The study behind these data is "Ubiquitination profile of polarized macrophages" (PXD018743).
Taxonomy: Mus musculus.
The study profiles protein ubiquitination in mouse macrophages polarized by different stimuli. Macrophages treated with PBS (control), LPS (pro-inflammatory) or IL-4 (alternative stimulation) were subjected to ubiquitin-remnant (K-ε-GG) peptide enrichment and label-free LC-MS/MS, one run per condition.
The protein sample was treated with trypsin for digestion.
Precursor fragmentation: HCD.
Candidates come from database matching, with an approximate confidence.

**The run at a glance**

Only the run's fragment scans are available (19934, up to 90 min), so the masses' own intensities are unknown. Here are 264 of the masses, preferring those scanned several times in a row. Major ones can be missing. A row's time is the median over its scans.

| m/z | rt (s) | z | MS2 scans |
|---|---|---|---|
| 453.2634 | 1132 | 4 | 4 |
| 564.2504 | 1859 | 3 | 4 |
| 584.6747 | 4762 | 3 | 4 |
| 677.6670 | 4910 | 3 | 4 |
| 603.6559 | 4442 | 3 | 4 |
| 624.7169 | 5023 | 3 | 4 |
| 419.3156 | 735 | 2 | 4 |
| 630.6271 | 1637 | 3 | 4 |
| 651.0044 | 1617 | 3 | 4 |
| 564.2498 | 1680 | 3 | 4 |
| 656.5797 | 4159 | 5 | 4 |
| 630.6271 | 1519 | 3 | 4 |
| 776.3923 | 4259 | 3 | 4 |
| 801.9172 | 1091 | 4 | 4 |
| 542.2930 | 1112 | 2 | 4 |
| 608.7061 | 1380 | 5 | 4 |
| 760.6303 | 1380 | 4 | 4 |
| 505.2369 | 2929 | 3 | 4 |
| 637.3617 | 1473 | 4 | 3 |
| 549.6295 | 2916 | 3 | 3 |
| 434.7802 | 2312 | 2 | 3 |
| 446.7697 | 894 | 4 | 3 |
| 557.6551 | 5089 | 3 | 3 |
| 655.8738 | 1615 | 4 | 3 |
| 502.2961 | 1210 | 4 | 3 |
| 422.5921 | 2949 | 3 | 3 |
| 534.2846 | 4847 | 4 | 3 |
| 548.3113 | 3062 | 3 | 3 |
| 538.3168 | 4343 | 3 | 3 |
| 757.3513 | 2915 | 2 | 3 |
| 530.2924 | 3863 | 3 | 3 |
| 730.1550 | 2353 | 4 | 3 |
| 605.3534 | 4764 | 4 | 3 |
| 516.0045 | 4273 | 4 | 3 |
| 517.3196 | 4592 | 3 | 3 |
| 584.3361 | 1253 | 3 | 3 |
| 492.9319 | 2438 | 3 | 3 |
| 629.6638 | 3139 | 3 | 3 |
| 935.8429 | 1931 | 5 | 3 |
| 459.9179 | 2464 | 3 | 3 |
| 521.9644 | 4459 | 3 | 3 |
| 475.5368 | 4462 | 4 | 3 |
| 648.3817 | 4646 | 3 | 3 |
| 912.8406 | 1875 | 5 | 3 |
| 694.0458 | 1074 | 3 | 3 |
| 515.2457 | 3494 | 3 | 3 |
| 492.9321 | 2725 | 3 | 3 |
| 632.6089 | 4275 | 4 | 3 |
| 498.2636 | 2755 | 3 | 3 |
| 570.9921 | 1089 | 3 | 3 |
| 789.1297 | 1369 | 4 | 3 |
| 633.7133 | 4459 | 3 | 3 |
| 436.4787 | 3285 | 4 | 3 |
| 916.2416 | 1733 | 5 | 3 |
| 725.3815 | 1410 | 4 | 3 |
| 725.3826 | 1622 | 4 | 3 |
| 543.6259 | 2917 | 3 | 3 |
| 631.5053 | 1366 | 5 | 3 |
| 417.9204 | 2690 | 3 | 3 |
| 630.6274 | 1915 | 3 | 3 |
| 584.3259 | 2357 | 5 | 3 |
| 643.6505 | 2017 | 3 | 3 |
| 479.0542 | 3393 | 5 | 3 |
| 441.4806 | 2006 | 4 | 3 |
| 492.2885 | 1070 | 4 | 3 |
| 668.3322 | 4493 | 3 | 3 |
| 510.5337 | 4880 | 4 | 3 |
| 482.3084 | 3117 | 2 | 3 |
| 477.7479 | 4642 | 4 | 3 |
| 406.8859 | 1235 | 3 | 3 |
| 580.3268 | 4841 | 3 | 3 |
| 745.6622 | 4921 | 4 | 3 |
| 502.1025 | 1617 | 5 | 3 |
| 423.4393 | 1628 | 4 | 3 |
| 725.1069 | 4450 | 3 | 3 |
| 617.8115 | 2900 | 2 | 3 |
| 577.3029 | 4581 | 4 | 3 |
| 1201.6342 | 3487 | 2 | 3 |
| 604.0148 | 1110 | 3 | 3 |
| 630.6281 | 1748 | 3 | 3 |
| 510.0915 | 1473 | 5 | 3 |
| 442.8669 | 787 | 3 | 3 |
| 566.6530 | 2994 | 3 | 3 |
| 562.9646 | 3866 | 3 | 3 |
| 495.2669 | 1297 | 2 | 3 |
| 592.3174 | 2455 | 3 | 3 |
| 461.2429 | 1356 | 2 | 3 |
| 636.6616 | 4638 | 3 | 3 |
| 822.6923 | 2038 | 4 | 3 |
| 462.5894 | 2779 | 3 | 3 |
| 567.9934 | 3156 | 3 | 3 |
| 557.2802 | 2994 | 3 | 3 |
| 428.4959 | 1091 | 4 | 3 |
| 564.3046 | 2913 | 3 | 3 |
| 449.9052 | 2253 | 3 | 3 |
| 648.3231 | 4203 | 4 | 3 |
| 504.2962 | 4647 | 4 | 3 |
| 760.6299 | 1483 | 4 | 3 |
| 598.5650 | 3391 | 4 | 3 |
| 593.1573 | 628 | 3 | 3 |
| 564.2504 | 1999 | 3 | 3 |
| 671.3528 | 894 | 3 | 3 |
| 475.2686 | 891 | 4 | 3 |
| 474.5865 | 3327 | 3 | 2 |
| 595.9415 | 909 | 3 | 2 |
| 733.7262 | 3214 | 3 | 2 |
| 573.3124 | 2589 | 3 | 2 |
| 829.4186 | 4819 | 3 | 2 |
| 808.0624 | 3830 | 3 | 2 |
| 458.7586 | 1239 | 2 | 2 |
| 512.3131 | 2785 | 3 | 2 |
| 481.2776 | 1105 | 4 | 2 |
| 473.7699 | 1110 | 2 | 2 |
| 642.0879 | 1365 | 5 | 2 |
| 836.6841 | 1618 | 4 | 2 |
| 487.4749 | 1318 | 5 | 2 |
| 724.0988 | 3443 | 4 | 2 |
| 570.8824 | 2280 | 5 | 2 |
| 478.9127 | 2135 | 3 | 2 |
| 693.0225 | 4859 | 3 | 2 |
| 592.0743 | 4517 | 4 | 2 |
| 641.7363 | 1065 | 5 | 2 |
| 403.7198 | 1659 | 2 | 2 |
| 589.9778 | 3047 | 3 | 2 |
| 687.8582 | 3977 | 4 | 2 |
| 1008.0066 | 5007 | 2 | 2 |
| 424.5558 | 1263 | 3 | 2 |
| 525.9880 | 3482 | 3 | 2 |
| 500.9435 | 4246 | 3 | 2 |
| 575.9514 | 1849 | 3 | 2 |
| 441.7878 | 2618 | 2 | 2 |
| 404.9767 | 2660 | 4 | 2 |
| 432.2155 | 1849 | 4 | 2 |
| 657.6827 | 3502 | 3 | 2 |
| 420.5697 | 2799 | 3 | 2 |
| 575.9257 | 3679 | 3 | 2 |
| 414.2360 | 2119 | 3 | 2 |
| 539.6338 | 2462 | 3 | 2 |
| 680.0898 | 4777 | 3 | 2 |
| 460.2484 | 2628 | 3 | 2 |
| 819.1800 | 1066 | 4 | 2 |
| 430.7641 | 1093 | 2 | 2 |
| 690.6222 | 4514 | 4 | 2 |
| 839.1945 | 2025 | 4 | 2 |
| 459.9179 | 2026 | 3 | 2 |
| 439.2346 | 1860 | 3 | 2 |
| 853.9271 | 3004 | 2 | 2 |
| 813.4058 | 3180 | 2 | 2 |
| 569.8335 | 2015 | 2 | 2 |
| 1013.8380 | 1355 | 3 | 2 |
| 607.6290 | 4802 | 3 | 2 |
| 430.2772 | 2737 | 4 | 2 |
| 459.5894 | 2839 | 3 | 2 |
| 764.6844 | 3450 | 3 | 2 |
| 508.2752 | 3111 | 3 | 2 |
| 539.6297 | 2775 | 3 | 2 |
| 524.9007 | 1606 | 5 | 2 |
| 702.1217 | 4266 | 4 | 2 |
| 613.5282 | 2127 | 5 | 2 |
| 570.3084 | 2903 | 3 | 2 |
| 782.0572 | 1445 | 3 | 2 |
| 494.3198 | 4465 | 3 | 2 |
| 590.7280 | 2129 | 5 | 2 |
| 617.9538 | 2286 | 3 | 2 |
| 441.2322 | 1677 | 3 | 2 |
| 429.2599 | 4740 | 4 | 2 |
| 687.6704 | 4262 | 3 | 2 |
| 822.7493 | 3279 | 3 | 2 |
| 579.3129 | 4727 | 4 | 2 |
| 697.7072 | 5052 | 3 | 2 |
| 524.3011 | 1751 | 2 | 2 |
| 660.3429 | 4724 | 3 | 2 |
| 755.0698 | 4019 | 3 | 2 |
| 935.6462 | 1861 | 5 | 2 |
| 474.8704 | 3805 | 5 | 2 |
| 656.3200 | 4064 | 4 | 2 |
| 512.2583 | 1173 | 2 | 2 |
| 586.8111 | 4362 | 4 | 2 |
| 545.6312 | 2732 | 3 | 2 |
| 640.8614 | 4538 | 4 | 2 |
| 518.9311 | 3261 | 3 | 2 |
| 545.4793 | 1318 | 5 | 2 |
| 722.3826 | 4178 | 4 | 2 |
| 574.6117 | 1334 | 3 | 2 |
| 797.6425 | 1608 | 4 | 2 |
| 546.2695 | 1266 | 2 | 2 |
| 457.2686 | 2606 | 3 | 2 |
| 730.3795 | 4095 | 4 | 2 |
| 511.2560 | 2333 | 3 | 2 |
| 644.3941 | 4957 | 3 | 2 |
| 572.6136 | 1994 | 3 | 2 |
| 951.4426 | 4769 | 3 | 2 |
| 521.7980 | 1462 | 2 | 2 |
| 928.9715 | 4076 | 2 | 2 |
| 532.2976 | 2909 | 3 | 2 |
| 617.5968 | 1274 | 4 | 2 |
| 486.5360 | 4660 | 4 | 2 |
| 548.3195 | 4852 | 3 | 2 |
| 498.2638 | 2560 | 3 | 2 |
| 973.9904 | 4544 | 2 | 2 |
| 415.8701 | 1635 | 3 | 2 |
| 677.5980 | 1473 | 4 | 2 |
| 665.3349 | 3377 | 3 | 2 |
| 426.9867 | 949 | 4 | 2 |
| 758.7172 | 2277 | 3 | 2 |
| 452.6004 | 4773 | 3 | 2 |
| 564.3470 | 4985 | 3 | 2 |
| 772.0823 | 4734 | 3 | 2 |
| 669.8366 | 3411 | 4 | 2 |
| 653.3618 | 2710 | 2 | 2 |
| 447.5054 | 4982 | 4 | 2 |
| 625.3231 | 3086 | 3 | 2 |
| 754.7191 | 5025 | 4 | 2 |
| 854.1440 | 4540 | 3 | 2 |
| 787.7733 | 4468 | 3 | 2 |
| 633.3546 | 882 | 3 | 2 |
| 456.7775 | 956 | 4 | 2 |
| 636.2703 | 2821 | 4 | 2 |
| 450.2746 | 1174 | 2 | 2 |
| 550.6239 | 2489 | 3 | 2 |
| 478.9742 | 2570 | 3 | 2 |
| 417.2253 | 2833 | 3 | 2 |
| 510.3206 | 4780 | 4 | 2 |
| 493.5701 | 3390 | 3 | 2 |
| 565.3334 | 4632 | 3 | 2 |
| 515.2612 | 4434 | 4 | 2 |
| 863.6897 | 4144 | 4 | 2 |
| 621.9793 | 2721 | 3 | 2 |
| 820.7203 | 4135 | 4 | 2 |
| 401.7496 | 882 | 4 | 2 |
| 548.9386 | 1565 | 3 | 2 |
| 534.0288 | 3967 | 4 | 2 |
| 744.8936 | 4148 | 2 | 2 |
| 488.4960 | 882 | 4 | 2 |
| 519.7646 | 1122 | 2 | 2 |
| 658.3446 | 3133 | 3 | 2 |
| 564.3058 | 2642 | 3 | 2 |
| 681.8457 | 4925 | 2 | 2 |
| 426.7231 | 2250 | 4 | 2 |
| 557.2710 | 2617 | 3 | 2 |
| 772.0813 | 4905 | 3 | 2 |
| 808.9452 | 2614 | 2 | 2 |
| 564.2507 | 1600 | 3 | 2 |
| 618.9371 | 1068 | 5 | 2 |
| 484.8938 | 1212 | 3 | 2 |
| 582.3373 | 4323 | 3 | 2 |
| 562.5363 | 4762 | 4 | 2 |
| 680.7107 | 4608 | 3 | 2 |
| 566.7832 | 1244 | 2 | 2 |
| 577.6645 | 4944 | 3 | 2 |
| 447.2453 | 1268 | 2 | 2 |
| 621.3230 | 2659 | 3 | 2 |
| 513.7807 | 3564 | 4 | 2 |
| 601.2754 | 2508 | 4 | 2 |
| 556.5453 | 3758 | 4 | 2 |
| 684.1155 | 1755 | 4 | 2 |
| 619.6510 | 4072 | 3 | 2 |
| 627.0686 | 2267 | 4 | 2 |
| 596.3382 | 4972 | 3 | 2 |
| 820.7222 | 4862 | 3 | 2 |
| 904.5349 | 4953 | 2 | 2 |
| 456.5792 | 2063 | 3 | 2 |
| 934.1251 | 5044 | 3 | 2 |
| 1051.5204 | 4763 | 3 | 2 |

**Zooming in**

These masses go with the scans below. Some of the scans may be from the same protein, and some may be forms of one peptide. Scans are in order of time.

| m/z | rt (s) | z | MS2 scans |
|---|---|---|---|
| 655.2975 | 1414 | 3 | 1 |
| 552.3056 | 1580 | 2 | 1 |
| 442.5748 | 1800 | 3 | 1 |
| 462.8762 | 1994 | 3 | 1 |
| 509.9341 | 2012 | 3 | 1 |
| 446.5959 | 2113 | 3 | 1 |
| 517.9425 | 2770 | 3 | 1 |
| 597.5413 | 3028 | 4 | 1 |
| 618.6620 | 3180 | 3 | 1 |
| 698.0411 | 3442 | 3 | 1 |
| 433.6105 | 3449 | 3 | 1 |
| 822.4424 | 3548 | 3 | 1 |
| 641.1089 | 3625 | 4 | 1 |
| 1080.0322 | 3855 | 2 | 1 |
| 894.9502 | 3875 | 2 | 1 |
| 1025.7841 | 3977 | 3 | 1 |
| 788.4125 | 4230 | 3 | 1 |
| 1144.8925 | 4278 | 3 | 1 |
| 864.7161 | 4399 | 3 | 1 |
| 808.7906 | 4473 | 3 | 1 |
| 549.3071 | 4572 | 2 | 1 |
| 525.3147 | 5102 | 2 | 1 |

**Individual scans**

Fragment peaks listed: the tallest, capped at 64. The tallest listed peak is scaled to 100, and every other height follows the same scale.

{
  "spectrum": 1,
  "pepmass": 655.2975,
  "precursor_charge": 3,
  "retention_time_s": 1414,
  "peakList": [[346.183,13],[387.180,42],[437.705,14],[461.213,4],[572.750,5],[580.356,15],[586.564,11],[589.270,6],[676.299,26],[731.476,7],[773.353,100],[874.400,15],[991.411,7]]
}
What each peak is: no ion series assigned
Ranked matches: unknown

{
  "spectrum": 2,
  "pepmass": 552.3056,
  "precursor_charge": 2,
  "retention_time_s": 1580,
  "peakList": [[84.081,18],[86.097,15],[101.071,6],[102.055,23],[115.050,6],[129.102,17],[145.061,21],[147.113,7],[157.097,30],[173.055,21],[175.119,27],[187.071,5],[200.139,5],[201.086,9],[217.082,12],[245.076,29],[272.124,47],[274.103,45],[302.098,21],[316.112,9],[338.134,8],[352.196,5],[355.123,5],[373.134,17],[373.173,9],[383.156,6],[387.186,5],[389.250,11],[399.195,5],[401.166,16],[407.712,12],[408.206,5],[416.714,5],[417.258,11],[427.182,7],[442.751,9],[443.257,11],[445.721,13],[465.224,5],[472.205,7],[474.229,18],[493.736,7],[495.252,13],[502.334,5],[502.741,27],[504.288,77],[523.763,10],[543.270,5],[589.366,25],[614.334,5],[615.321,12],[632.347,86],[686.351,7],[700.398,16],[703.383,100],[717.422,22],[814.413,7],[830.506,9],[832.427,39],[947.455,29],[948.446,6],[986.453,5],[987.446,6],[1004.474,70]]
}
What each peak is:
  147.113 y1 +K
  389.250 y2 +K(gg)
  502.334 y3 +L
  589.366 y4 +S
  717.422 y5 +Q
  830.506 y6 +I
  145.061 b2 +SG
  274.103 b3 +E
  387.186 b4 +I
  129.102 y1-H2O
  700.398 y5-NH3
  84.081 Imm-K-NH3
  86.097 Imm-L/I
  101.071 Imm-Q
  102.055 Imm-E
Ranked matches:
1) SGEIQSLK(gg)K - 0.99

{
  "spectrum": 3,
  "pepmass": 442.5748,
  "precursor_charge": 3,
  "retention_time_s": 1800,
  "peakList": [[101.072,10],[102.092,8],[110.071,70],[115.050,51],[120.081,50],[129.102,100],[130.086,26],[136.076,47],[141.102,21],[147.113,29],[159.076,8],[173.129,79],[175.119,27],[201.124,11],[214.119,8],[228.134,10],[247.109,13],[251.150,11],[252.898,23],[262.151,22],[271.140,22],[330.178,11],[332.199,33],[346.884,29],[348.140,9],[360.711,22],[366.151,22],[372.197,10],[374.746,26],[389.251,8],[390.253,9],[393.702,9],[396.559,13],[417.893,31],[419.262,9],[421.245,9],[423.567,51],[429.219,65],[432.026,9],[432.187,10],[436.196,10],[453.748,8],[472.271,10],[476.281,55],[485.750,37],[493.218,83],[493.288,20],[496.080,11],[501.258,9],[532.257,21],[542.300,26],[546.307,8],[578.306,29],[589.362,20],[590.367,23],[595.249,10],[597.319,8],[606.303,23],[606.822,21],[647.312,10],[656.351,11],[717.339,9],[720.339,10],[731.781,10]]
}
What each peak is:
  175.119 y1 +R
  436.196 y3 +M(ox)N
  493.218 y4 +G
  247.109 y4²⁺
  606.303 y5 +L
  720.339 y6 +N
  485.750 y8²⁺ +HL
  606.822 y9²⁺ +K(gg)
  493.288 b3 +LK(gg)H
  360.711 b5²⁺ +LN
  372.197 y3-CH4SO
  429.219 y4-CH4SO
  542.300 y5-CH4SO
  656.351 y6-CH4SO
  453.748 y8-CH4SO²⁺
  421.245 precursor-CH4SO³⁺
  110.071 Imm-H
Ranked matches:
1) LK(gg)HLNLGM(ox)NR - 0.99

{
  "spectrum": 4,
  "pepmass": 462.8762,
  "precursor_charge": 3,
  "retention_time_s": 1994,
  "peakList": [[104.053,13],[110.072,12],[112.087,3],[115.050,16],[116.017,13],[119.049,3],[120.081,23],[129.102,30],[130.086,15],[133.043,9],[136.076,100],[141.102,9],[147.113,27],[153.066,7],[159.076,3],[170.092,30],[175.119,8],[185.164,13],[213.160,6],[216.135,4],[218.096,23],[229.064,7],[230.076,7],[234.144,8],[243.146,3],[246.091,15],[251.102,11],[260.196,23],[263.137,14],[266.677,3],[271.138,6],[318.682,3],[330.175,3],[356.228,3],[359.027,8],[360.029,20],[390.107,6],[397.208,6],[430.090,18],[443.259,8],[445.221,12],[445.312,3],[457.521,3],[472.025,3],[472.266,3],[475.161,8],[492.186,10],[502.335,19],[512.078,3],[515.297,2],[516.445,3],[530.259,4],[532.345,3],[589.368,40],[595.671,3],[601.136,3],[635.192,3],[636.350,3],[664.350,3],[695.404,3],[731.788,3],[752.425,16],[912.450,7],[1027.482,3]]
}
What each peak is:
  147.113 y1 +K
  260.196 y2 +L
  502.335 y3 +K(gg)
  589.368 y4 +S
  752.425 y5 +Y
  1027.482 y7 +DC(cam)
  246.091 b2 +NM
  475.161 b4 +ND
  635.192 b5 +C(cam)
  129.102 y1-H2O
  130.086 y1-NH3
  229.064 b2-NH3
  218.096 a2
  230.076 int(ND)
  251.102 int(YS)
  330.175 int(SK(gg))
  356.228 int(K(gg)L)
  390.107 int(NDC(cam))
  443.259 int(SK(gg)L)
  104.053 Imm-M
  133.043 Imm-C(cam)
  136.076 Imm-Y
Ranked matches:
1) NMNDC(cam)YSK(gg)LK - 0.99

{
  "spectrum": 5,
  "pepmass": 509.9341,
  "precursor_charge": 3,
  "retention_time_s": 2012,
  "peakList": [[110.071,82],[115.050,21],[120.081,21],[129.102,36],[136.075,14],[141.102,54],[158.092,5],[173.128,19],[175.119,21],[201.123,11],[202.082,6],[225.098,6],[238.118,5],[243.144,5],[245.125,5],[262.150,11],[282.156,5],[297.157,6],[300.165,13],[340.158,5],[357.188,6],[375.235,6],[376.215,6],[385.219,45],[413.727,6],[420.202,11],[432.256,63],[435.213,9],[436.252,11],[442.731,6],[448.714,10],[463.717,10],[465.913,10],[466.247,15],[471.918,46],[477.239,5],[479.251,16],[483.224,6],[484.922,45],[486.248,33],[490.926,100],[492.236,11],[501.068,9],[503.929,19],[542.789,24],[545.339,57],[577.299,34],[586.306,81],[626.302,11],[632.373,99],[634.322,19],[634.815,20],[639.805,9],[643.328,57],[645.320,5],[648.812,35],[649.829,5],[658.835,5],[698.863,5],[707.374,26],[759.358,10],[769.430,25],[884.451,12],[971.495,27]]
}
What each peak is:
  175.119 y1 +R
  262.150 y2 +S
  375.235 y3 +I
  432.256 y4 +G
  545.339 y5 +L
  632.373 y6 +S
  769.430 y7 +H
  385.219 y7²⁺
  884.451 y8 +D
  442.731 y8²⁺
  971.495 y9 +S
  486.248 y9²⁺
  542.789 y10²⁺ +L
  586.306 y11²⁺ +S
  643.328 y12²⁺ +N
  357.188 b2 +K(gg)N
  759.358 b6
  448.714 b7²⁺ +H
  158.092 y1-NH3
  245.125 y2-NH3
  376.215 y7-H2O²⁺
  477.239 y9-H2O²⁺
  577.299 y11-H2O²⁺
  634.322 y12-H2O²⁺
  634.815 y12-NH3²⁺
  340.158 b2-NH3
  483.224 b8-H2O²⁺
  503.929 precursor-H2O³⁺
  173.128 int(SL-CO)
  201.123 int(SL)
  202.082 int(NS)
  225.098 int(HS)
  110.071 Imm-H
Ranked matches:
1) K(gg)NSLSDHSLGISR - 0.99

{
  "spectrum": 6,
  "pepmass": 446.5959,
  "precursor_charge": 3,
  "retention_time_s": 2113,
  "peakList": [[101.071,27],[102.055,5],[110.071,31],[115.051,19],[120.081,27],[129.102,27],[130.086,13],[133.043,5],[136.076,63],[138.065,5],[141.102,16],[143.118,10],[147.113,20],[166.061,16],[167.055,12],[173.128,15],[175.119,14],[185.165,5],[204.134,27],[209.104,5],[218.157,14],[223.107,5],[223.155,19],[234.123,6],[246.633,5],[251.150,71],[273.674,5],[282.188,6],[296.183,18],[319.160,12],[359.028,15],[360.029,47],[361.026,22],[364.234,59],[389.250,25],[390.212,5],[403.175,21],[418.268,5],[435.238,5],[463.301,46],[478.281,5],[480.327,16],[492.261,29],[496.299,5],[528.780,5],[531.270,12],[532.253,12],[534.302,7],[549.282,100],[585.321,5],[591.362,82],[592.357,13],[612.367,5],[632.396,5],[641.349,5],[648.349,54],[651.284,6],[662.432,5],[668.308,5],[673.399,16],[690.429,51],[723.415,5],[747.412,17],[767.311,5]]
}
What each peak is:
  147.113 y1 +K
  389.250 y2 +K(gg)
  549.282 y3 +C(cam)
  648.349 y4 +V
  747.412 y5 +V
  251.150 b2 +LH
  364.234 b3 +I
  463.301 b4 +V
  591.362 b5 +Q
  296.183 b5²⁺
  690.429 b6 +V
  129.102 y1-H2O
  130.086 y1-NH3
  531.270 y3-H2O
  532.253 y3-NH3
  673.399 b6-NH3
  223.155 a2
  662.432 a6
  403.175 int(C(cam)K(gg))
  101.071 Imm-Q
  110.071 Imm-H
  133.043 Imm-C(cam)
Ranked matches:
1) LHIVQVVC(cam)K(gg)K - 0.99

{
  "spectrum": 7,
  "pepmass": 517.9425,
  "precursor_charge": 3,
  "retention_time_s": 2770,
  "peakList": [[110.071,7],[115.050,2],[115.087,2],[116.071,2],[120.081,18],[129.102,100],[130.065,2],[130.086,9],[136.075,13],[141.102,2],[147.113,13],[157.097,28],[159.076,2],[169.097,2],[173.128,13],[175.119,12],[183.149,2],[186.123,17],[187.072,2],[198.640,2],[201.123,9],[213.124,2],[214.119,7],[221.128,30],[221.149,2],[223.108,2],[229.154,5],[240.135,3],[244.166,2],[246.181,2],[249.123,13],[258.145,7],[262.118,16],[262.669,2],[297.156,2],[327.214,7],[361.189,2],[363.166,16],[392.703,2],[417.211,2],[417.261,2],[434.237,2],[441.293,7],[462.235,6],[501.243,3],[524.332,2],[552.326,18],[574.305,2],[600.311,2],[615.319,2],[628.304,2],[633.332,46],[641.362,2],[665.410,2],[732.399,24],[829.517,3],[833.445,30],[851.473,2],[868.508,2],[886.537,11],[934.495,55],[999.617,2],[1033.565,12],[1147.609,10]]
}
What each peak is:
  175.119 y1 +R
  417.261 y2 +K(gg)
  633.332 y4 +DT
  732.399 y5 +V
  833.445 y6 +T
  934.495 y7 +T
  1033.565 y8 +V
  1147.609 y9 +N
  574.305 y9²⁺
  157.097 b2 +GV
  258.145 b3 +T
  615.319 y4-H2O
  240.135 b3-H2O
  501.243 b5-H2O
  600.311 b6-H2O
  129.102 a2
  173.128 int(VT-CO)
  186.123 int(NV-CO)
  201.123 int(VT)
  214.119 int(NV)
  221.128 int(TF-CO)
  249.123 int(TF)
  262.118 int(FN)
  361.189 int(FNV)
  363.166 int(TFN)
  462.235 int(VTFN)
  120.081 Imm-F
Ranked matches:
1) GVTFNVTTVDTK(gg)R - 0.99

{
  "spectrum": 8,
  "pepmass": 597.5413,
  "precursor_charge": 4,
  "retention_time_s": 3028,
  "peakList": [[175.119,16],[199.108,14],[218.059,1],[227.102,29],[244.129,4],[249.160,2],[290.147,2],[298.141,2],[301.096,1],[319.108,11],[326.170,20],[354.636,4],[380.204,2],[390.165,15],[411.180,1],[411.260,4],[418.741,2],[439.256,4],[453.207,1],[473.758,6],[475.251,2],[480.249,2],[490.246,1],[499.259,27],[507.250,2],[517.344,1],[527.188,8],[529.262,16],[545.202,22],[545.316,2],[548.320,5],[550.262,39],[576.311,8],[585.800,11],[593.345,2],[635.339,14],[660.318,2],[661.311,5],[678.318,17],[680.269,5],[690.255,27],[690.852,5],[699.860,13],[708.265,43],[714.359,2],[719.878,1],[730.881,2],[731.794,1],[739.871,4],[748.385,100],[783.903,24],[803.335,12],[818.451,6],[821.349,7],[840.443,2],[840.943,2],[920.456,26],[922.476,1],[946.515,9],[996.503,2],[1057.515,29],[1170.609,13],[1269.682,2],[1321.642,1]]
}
What each peak is: no ion series assigned
Ranked matches: unassigned

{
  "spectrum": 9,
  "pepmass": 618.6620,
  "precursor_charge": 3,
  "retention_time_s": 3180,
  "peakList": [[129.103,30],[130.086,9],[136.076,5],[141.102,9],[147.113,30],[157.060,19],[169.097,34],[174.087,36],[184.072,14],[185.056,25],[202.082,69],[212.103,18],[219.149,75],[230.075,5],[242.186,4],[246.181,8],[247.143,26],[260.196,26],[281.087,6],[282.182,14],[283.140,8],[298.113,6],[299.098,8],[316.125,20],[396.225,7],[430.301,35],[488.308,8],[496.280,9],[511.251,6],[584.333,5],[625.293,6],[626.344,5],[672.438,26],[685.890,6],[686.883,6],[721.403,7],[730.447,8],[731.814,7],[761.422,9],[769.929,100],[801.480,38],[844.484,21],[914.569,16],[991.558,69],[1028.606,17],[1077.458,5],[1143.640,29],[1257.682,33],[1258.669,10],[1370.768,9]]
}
What each peak is:
  147.113 y1 +K
  260.196 y2 +L
  430.301 y4 +GL
  672.438 y5 +K(gg)
  801.480 y6 +E
  914.569 y7 +L
  1028.606 y8 +N
  1143.640 y9 +D
  1257.682 y10 +N
  1370.768 y11 +L
  685.890 y11²⁺
  721.403 y12²⁺ +A
  769.929 y13²⁺ +P
  202.082 b2 +NS
  316.125 b3 +N
  129.103 y1-H2O
  130.086 y1-NH3
  242.186 y2-H2O
  761.422 y13-NH3²⁺
  184.072 b2-H2O
  185.056 b2-NH3
  298.113 b3-H2O
  299.098 b3-NH3
  174.087 a2
  141.102 int(PA-CO)
  169.097 int(PA)
  212.103 int(NP)
  230.075 int(ND)
  282.182 int(PAL)
  283.140 int(NPA)
  396.225 int(NPAL)
  511.251 int(PALND)
  625.293 int(PALNDN)
Ranked matches:
1) NSNPALNDNLEK(gg)GLLK - 0.99

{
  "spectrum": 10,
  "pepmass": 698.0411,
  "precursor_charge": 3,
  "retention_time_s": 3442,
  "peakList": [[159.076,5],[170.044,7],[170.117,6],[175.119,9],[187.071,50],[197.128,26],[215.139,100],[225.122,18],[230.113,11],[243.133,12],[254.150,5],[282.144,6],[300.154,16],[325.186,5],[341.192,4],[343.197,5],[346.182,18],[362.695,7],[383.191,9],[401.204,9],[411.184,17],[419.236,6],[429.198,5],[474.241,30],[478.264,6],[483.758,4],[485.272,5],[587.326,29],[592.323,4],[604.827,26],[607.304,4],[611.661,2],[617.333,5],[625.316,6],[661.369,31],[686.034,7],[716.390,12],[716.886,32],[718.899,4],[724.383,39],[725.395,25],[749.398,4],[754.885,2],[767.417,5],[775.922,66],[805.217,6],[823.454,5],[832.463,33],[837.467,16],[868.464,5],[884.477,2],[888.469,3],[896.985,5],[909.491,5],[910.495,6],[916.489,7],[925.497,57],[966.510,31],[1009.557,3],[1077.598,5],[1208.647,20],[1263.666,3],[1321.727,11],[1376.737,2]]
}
What each peak is:
  175.119 y1 +R
  346.182 y3 +GN
  474.241 y4 +Q
  587.326 y5 +I
  724.383 y6 +H
  362.695 y6²⁺
  837.467 y7 +L
  419.236 y7²⁺
  966.510 y8 +E
  483.758 y8²⁺
  1208.647 y9 +K(gg)
  604.827 y9²⁺
  1321.727 y10 +L
  661.369 y10²⁺
  725.395 y11²⁺ +Q
  775.922 y12²⁺ +T
  832.463 y13²⁺ +L
  896.985 y14²⁺ +E
  925.497 y15²⁺ +G
  617.333 y15³⁺
  243.133 b2 +EI
  300.154 b3 +G
  429.198 b4 +E
  884.477 b8
  716.390 y11-H2O²⁺
  716.886 y11-NH3²⁺
  823.454 y13-H2O²⁺
  888.469 y14-NH3²⁺
  916.489 y15-H2O²⁺
  225.122 b2-H2O
  282.144 b3-H2O
  411.184 b4-H2O
  625.316 b6-H2O
  215.139 a2
  401.204 a4
  159.076 int(GE-CO)
  187.071 int(GE)
  230.113 int(TQ)
  325.186 int(LTQ-H2O)
  343.197 int(LTQ)
  485.272 int(LK(gg)E)
Ranked matches:
1) EIGELTQLK(gg)ELHIQGNR - 0.99

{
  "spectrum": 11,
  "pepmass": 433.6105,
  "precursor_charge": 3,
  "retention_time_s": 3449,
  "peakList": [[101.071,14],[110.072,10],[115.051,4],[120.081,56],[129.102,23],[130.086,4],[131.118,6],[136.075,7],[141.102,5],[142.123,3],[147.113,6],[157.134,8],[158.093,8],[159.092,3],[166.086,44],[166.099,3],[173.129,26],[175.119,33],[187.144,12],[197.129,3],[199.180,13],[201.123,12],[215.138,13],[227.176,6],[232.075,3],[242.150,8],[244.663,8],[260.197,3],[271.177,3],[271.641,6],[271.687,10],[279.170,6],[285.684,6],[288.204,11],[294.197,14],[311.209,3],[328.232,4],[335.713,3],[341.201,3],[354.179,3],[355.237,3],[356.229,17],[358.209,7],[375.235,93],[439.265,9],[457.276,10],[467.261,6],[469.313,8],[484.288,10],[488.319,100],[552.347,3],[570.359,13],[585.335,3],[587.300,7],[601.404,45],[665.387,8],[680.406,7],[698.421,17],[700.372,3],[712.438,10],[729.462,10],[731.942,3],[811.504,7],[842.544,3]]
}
What each peak is:
  175.119 y1 +R
  288.204 y2 +L
  375.235 y3 +S
  488.319 y4 +L
  244.663 y4²⁺
  601.404 y5 +I
  729.462 y6 +Q
  842.544 y7 +L
  215.138 b2 +LT
  457.276 b3 +K(gg)
  570.359 b4 +L
  285.684 b4²⁺
  698.421 b5 +Q
  811.504 b6 +I
  158.093 y1-NH3
  271.177 y2-NH3
  358.209 y3-NH3
  712.438 y6-NH3
  356.229 y6-H2O²⁺
  197.129 b2-H2O
  439.265 b3-H2O
  552.347 b4-H2O
  680.406 b5-H2O
  341.201 b5-NH3²⁺
  187.144 a2
  173.129 int(LS-CO)
  199.180 int(IL-CO)
  201.123 int(LS)
  227.176 int(IL)
  242.150 int(LQ)
  484.288 int(K(gg)LQ)
  585.335 int(TK(gg)LQ)
  101.071 Imm-Q
Ranked matches:
1) LTK(gg)LQILSLR - 0.99

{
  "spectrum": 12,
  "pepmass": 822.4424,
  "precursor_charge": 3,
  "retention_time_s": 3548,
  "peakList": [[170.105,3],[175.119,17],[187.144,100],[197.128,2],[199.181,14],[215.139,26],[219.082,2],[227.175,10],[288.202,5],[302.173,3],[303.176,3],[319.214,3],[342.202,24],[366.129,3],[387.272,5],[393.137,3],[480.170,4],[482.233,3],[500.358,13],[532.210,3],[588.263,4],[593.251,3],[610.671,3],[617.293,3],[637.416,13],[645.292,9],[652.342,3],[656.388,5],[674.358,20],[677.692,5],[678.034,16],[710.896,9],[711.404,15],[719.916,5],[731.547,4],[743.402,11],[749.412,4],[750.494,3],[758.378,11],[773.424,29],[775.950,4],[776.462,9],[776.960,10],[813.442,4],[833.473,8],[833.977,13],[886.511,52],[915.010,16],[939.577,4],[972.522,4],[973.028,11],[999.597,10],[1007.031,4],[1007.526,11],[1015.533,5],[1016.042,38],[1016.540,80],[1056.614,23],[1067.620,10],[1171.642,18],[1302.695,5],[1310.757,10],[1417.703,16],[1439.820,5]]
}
What each peak is: no ion series assigned
Ranked matches: no reliable match

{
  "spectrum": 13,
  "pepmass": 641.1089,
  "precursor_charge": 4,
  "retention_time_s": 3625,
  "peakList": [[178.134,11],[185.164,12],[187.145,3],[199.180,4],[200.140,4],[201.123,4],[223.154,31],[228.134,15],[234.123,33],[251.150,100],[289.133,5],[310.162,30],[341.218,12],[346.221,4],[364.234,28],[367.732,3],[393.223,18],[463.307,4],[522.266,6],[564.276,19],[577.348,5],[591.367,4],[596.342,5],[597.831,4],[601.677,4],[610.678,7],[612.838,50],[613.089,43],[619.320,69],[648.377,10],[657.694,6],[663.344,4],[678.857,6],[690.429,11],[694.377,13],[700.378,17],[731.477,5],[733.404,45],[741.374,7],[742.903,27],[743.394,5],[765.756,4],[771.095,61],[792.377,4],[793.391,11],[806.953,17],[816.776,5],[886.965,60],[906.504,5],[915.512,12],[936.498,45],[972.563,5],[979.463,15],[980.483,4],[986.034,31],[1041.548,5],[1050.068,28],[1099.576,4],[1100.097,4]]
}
Compared with scan 6, this peptide measures about 1223.64 Da heavier. Recurring here: scan 6's b2, b3, b4, b5 and b6.
What each peak is:
  393.223 y3 +AFR
  522.266 y4 +E
  619.320 y5 +P
  310.162 y5²⁺
  678.857 y11²⁺
  742.903 y12²⁺ +K
  806.953 y13²⁺ +K
  886.965 y14²⁺ +C(cam)
  936.498 y15²⁺ +V
  986.034 y16²⁺ +V
  657.694 y16³⁺
  1050.068 y17²⁺ +Q
  700.378 y17³⁺
  733.404 y18³⁺ +V
  771.095 y19³⁺ +I
  816.776 y20³⁺ +H
  612.838 y20⁴⁺
  251.150 b2 +LH
  364.234 b3 +I
  463.307 b4 +V
  591.367 b5 +Q
  690.429 b6 +V
  915.512 b15²⁺
  610.678 b15³⁺
  648.377 b16³⁺ +I
  1041.548 y17-NH3²⁺
  346.221 b3-H2O
  906.504 b15-H2O²⁺
  223.154 a2
  200.140 int(VQ-CO)
  228.134 int(VQ)
  289.133 int(C(cam)K)
  341.218 int(IVQ)
  613.089 y20⁴⁺ M+1
Ranked matches:
1) LHIVQVVC(cam)KKYRGFTIPEAFR - 0.99

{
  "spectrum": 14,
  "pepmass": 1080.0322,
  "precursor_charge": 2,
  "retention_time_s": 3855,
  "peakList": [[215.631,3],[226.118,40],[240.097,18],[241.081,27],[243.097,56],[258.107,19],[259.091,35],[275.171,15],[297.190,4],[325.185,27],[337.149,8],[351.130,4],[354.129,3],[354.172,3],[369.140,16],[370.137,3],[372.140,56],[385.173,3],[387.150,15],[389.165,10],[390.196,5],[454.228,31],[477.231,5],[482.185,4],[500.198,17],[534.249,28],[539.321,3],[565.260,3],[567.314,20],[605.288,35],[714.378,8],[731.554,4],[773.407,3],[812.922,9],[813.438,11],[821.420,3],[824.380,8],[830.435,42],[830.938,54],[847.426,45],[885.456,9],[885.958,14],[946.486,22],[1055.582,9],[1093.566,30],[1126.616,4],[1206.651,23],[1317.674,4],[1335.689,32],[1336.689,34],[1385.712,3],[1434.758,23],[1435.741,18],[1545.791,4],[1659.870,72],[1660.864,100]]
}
What each peak is:
  275.171 y3 +GAK
  390.196 y4 +D
  477.231 y5 +S
  534.249 y6 +G
  605.288 y7 +A
  847.426 y8 +K(gg)
  946.486 y9 +V
  1093.566 y10 +F
  1206.651 y11 +L
  1335.689 y12 +E
  1434.758 y13 +V
  1659.870 y15 +PQ
  830.435 y15²⁺
  243.097 b2 +(ac)-AE
  372.140 b3 +E
  500.198 b4 +Q
  824.380 b7 +PQV
  1317.674 y12-H2O
  1545.791 y14-NH3
  773.407 y14-NH3²⁺
  885.958 y16-NH3²⁺
  354.129 b3-H2O
  482.185 b4-H2O
  226.118 int(QP)
  240.097 int(EQ-H2O)
  241.081 int(EE-H2O)
  258.107 int(EQ)
  259.091 int(EE)
  325.185 int(PQV)
  369.140 int(EEQ-H2O)
  387.150 int(EEQ)
  454.228 int(PQVE)
  567.314 int(PQVEL)
  714.378 int(PQVELF)
  830.938 y15²⁺ M+1
  1336.689 y12 M+1
  1660.864 y15 M+1
Ranked matches:
1) (ac)-AEEQPQVELFVK(gg)AGSDGAK - 0.99

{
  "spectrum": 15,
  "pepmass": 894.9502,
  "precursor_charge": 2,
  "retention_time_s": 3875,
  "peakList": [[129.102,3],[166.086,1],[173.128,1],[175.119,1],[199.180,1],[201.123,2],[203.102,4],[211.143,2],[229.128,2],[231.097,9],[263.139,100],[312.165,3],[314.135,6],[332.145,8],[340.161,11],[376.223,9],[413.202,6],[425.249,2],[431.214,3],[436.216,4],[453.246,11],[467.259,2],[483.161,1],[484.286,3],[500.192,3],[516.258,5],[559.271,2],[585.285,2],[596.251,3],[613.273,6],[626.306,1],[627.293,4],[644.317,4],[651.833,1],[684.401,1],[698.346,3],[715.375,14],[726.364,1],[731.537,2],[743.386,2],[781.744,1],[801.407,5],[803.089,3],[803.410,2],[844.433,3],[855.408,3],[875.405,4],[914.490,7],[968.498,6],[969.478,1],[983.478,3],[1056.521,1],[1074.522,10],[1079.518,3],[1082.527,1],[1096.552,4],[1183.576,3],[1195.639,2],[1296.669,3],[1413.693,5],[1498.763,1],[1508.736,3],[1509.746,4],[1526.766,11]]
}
What each peak is:
  166.086 y1 +F
  263.139 y2 +P
  376.223 y3 +L
  715.375 y7
  875.405 y8 +C(cam)
  844.433 y14²⁺
  231.097 b2 +TE
  332.145 b3 +T
  431.214 b4 +V
  559.271 b5 +Q
  801.407 b6 +K(gg)
  914.490 b7 +L
  1074.522 b8 +C(cam)
  1526.766 b13
  698.346 y7-NH3
  314.135 b3-H2O
  413.202 b4-H2O
  1056.521 b8-H2O
  1508.736 b13-H2O
  1509.746 b13-NH3
  803.410 b14-H2O²⁺
  203.102 a2
  1498.763 a13
  173.128 int(TV-CO)
  201.123 int(TV)
  211.143 int(LP)
  340.161 int(PGGQ)
  453.246 int(PGGQL)
  484.286 int(QK(gg)L)
  516.258 int(K(gg)LC(cam))
  644.317 int(QK(gg)LC(cam))
Ranked matches:
1) TETVQK(gg)LC(cam)PGGQLPF - 0.99

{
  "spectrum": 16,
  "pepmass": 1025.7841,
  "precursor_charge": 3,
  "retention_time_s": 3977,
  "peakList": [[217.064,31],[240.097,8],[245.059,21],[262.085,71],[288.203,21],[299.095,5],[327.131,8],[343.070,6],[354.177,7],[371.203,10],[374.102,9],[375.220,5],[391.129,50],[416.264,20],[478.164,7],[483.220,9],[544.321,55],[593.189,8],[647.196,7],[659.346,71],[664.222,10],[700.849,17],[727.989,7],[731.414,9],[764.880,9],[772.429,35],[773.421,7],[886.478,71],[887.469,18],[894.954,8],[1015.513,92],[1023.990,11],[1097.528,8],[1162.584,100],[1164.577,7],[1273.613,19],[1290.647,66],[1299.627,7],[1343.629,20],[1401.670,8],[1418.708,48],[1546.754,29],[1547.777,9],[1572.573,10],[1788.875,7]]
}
What each peak is: no ion series assigned
Ranked matches: unassigned

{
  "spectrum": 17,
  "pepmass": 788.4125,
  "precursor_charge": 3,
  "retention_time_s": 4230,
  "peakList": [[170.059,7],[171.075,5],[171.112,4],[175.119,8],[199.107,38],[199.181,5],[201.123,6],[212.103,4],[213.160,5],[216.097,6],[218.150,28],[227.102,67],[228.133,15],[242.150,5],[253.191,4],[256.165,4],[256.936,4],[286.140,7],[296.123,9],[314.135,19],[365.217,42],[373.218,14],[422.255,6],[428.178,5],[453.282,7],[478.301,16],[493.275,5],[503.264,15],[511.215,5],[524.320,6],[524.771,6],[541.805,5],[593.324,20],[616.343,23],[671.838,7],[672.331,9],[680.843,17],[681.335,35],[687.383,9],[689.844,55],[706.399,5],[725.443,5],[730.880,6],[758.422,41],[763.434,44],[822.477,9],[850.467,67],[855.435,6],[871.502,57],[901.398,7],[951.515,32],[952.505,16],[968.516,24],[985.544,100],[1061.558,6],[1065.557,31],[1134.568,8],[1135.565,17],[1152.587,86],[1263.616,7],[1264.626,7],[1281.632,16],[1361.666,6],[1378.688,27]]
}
What each peak is:
  218.150 y2 +AK
  365.217 y3 +F
  478.301 y4 +I
  593.324 y5 +D
  763.434 y7 +GL
  850.467 y8 +S
  951.515 y9 +T
  1065.557 y10 +N
  1152.587 y11 +S
  1281.632 y12 +E
  1378.688 y13 +P
  689.844 y13²⁺
  503.264 b3 +YPK(gg)
  616.343 b4 +L
  687.383 b5 +A
  758.422 b6 +A
  871.502 b7 +L
  985.544 b8 +N
  493.275 b8²⁺
  541.805 b9²⁺ +P
  201.123 y2-NH3
  373.218 y7-H2O²⁺
  524.771 y10-NH3²⁺
  1134.568 y11-H2O
  1135.565 y11-NH3
  1263.616 y12-H2O
  1361.666 y13-NH3
  680.843 y13-H2O²⁺
  681.335 y13-NH3²⁺
  968.516 b8-NH3
  171.112 int(GL)
  199.107 int(PE-CO)
  212.103 int(NP)
  216.097 int(NT)
  227.102 int(PE)
  228.133 int(LN)
  256.165 int(LAA)
  286.140 int(GLD)
  296.123 int(PES-H2O)
  314.135 int(PES)
  428.178 int(NPES)
  453.282 int(PK(gg)L)
  524.320 int(PK(gg)LA)
  1264.626 y12-H2O M+1
Ranked matches:
1) YPK(gg)LAALNPESNTSGLDIFAK - 0.99

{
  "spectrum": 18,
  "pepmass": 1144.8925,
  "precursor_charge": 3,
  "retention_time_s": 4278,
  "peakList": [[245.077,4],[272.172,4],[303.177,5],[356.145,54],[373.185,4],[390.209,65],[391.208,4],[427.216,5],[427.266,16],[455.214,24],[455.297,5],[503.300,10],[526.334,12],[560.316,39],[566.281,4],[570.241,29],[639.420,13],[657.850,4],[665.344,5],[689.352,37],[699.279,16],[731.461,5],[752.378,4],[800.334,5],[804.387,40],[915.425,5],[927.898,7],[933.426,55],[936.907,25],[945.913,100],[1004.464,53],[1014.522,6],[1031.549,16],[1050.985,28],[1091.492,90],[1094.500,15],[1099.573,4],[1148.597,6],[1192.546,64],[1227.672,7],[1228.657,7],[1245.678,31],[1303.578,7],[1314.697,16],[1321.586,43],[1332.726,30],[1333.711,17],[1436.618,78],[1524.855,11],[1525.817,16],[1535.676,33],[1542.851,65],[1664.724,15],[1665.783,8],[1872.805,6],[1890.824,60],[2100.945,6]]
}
What each peak is:
  303.177 y2 +QR
  390.209 y3 +S
  503.300 y4 +I
  560.316 y5 +G
  689.352 y6 +E
  804.387 y7 +D
  933.426 y8 +E
  1004.464 y9 +A
  1091.492 y10 +S
  1192.546 y11 +T
  1321.586 y12 +E
  1436.618 y13 +D
  1535.676 y14 +V
  1664.724 y15 +E
  1890.824 y17 +PE
  945.913 y17²⁺
  2100.945 y19 +PL
  1050.985 y19²⁺
  1094.500 y20²⁺ +S
  427.266 b3 +ALK(gg)
  526.334 b4 +V
  639.420 b5 +L
  1031.549 b8 +DNY
  1245.678 b10 +LT
  1332.726 b11 +S
  1542.851 b13 +PL
  373.185 y3-NH3
  915.425 y8-H2O
  1303.578 y12-H2O
  1872.805 y17-H2O
  936.907 y17-H2O²⁺
  1014.522 b8-NH3
  1227.672 b10-H2O
  1228.657 b10-NH3
  1314.697 b11-H2O
  657.850 b11-H2O²⁺
  1524.855 b13-H2O
  1525.817 b13-NH3
  245.077 int(DE)
  356.145 int(PEE)
  455.214 int(PEEV)
  455.297 int(LK(gg)V)
  566.281 int(PLPEE)
  570.241 int(PEEVD)
  699.279 int(PEEVDE)
Ranked matches:
1) ALK(gg)VLDNYLTSPLPEEVDETSAEDEGISQR - 0.99

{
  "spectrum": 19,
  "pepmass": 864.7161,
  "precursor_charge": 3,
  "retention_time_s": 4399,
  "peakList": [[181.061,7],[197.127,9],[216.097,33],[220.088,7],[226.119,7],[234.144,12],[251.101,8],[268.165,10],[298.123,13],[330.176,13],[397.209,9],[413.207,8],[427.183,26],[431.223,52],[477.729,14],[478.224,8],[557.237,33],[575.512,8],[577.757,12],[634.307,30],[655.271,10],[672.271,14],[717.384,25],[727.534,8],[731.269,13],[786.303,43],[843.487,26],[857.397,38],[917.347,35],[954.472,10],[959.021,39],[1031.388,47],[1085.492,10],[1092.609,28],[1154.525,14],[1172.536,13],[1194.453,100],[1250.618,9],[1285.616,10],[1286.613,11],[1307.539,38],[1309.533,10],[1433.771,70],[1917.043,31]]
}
What each peak is:
  234.144 y2 +SK
  397.209 y3 +Y
  557.237 y4 +C(cam)
  672.271 y5 +D
  786.303 y6 +N
  917.347 y7 +M
  1031.388 y8 +N
  1194.453 y9 +Y
  1307.539 y10 +L
  330.176 b2 +SK(gg)
  431.223 b3 +T
  857.397 b7
  477.729 b8²⁺ +P
  1085.492 b9 +M
  1285.616 b11 +SL
  577.757 b10-H2O²⁺
  634.307 b11-H2O²⁺
  197.127 int(PV)
  251.101 int(YS)
  427.183 int(PVDD)
  655.271 int(PVDDPM)
  1286.613 b11 M+1
Ranked matches:
1) SK(gg)TPVDDPMSLLYNMNDC(cam)YSK - 0.99

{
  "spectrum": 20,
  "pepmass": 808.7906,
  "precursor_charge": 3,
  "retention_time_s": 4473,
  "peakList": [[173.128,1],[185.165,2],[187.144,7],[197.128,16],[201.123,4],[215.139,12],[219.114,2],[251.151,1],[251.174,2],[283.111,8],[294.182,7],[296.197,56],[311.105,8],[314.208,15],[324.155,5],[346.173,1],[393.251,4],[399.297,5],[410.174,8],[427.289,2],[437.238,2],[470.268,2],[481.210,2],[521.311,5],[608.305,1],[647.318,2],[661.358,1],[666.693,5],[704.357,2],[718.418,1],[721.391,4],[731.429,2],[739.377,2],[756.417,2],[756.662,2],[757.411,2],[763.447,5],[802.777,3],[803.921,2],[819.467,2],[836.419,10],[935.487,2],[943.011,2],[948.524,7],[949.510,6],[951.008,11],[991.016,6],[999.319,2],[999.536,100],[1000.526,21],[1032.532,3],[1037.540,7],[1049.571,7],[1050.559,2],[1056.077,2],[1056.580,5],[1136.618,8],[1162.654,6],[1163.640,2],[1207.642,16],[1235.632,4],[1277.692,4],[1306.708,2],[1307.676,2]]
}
What each peak is:
  294.182 y2 +FK
  393.251 y3 +V
  197.128 y3²⁺
  521.311 y4 +Q
  763.447 y5 +K(gg)
  948.524 y7 +GQ
  1049.571 y8 +T
  1162.654 y9 +L
  1277.692 y10 +D
  951.008 y16²⁺
  999.536 y17²⁺ +P
  1056.077 y18²⁺ +L
  215.139 b2 +LT
  314.208 b3 +V
  427.289 b4 +L
  991.016 y17-NH3²⁺
  296.197 b3-H2O
  187.144 a2
  399.297 a4
  802.777 precursor-H2O³⁺
  173.128 int(TV-CO)
  201.123 int(TV)
  324.155 int(PPE)
  437.238 int(LPPE)
  608.305 int(PPELGN)
  1056.580 y18²⁺ M+1
Ranked matches:
1) LTVLPPELGNLDLTGQK(gg)QVFK - 0.98

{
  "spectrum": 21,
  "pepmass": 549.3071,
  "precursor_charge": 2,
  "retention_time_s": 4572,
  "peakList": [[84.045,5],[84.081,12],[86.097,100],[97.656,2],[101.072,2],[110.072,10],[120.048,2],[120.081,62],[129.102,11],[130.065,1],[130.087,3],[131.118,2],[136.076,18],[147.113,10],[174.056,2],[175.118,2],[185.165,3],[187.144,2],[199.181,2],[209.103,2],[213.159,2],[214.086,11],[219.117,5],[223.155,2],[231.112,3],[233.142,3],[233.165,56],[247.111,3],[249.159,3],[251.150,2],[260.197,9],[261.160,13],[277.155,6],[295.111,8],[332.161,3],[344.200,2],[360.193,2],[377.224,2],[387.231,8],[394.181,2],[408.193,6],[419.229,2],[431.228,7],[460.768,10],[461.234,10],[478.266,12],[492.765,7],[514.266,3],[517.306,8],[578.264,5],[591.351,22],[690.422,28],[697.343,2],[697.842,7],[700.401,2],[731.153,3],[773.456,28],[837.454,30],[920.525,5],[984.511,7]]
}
What each peak is:
  147.113 y1 +K
  260.197 y2 +L
  478.266 y3 +W(diox)
  591.351 y4 +L
  690.422 y5 +V
  837.454 y6 +M(ox)
  419.229 y6²⁺
  492.765 y7²⁺ +F
  261.160 b2 +LF
  408.193 b3 +M(ox)
  129.102 y1-H2O
  130.087 y1-NH3
  461.234 y3-NH3
  773.456 y6-CH4SO
  387.231 y6-CH4SO²⁺
  920.525 y7-CH4SO
  460.768 y7-CH4SO²⁺
  233.165 a2
  517.306 precursor-CH4SO²⁺
  185.165 int(VL-CO)
  213.159 int(VL)
  219.117 int(M(ox)V-CO)
  247.111 int(M(ox)V)
  295.111 int(FM(ox))
  332.161 int(LW(diox))
  360.193 int(M(ox)VL)
  394.181 int(FM(ox)V)
  431.228 int(VLW(diox))
  578.264 int(M(ox)VLW(diox))
  84.081 Imm-K-NH3
  86.097 Imm-L/I
  120.081 Imm-F
Ranked matches:
1) LFM(ox)VLW(diox)LK - 0.90

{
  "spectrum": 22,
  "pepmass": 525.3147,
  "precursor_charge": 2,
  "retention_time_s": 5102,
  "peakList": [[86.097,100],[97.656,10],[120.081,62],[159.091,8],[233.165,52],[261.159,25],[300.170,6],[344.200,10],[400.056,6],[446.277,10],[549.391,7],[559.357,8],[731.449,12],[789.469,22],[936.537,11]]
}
What each peak is:
  446.277 y3 +WLK
  559.357 y4 +L
  789.469 y6 +MV
  936.537 y7 +F
  261.159 b2 +LF
  233.165 a2
  300.170 int(LW)
  344.200 int(MVL)
  86.097 Imm-L/I
  120.081 Imm-F
  159.091 Imm-W
Ranked matches:
1) LFMVLWLK - 0.98

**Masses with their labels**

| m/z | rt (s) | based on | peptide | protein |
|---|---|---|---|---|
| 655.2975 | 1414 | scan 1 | unassigned | - |
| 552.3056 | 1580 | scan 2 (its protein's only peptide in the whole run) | SGEIQSLK(gg)K | Small secreted protein interferon-induced (Q3U6J0) (rests on one peptide) |
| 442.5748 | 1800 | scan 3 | LK(gg)HLNLGM(ox)NR | Rsu1 |
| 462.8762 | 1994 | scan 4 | NMNDC(cam)YSK(gg)LK | Id2 |
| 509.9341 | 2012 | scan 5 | K(gg)NSLSDHSLGISR | Id2 |
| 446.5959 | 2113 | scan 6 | LHIVQVVC(cam)K(gg)K | Clic1 |
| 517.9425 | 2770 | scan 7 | GVTFNVTTVDTK(gg)R | Clic1 |
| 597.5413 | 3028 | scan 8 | unassigned | - |
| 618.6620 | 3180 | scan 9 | NSNPALNDNLEK(gg)GLLK | Clic1 |
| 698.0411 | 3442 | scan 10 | EIGELTQLK(gg)ELHIQGNR | Rsu1 |
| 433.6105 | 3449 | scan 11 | LTK(gg)LQILSLR | Rsu1 |
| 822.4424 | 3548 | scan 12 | unassigned | - |
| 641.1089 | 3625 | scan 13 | LHIVQVVC(cam)KKYRGFTIPEAFR | Clic1 |
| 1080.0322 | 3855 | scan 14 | (ac)-AEEQPQVELFVK(gg)AGSDGAK | Clic1 |
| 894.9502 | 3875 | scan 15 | TETVQK(gg)LC(cam)PGGQLPF | Clic1 |
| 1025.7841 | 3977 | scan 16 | unassigned | - |
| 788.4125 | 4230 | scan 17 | YPK(gg)LAALNPESNTSGLDIFAK | Clic1 |
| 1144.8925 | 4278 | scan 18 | ALK(gg)VLDNYLTSPLPEEVDETSAEDEGISQR | Clic1 |
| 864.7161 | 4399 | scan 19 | SK(gg)TPVDDPMSLLYNMNDC(cam)YSK | Id2 |
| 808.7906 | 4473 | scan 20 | LTVLPPELGNLDLTGQK(gg)QVFK | Rsu1 |
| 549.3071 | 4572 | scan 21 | LFM(ox)VLW(diox)LK | Clic1 |
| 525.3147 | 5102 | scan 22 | LFMVLWLK | Clic1 |

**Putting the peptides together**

- Scans 3, 10, 11 and 20: 4 peptides of Ras suppressor protein 1 (Rsu1, Q01730). These scans cover residues 88-97, 156-165 and 175-212 of its 277 residues.
- Scans 4, 5 and 19: 3 peptides of DNA-binding protein inhibitor ID-2 (Id2, P41136). These scans cover residues 12-47 of its 134 residues.
- Scans 6, 7, 9, 13, 14, 15, 17, 18, 21 and 22: 9 peptides of Chloride intracellular channel protein 1 (Clic1, Q9Z1Q5). These scans cover residues 2-20, 30-50, 52-66, 93-113, 120-165 and 184-204 of its 241 residues.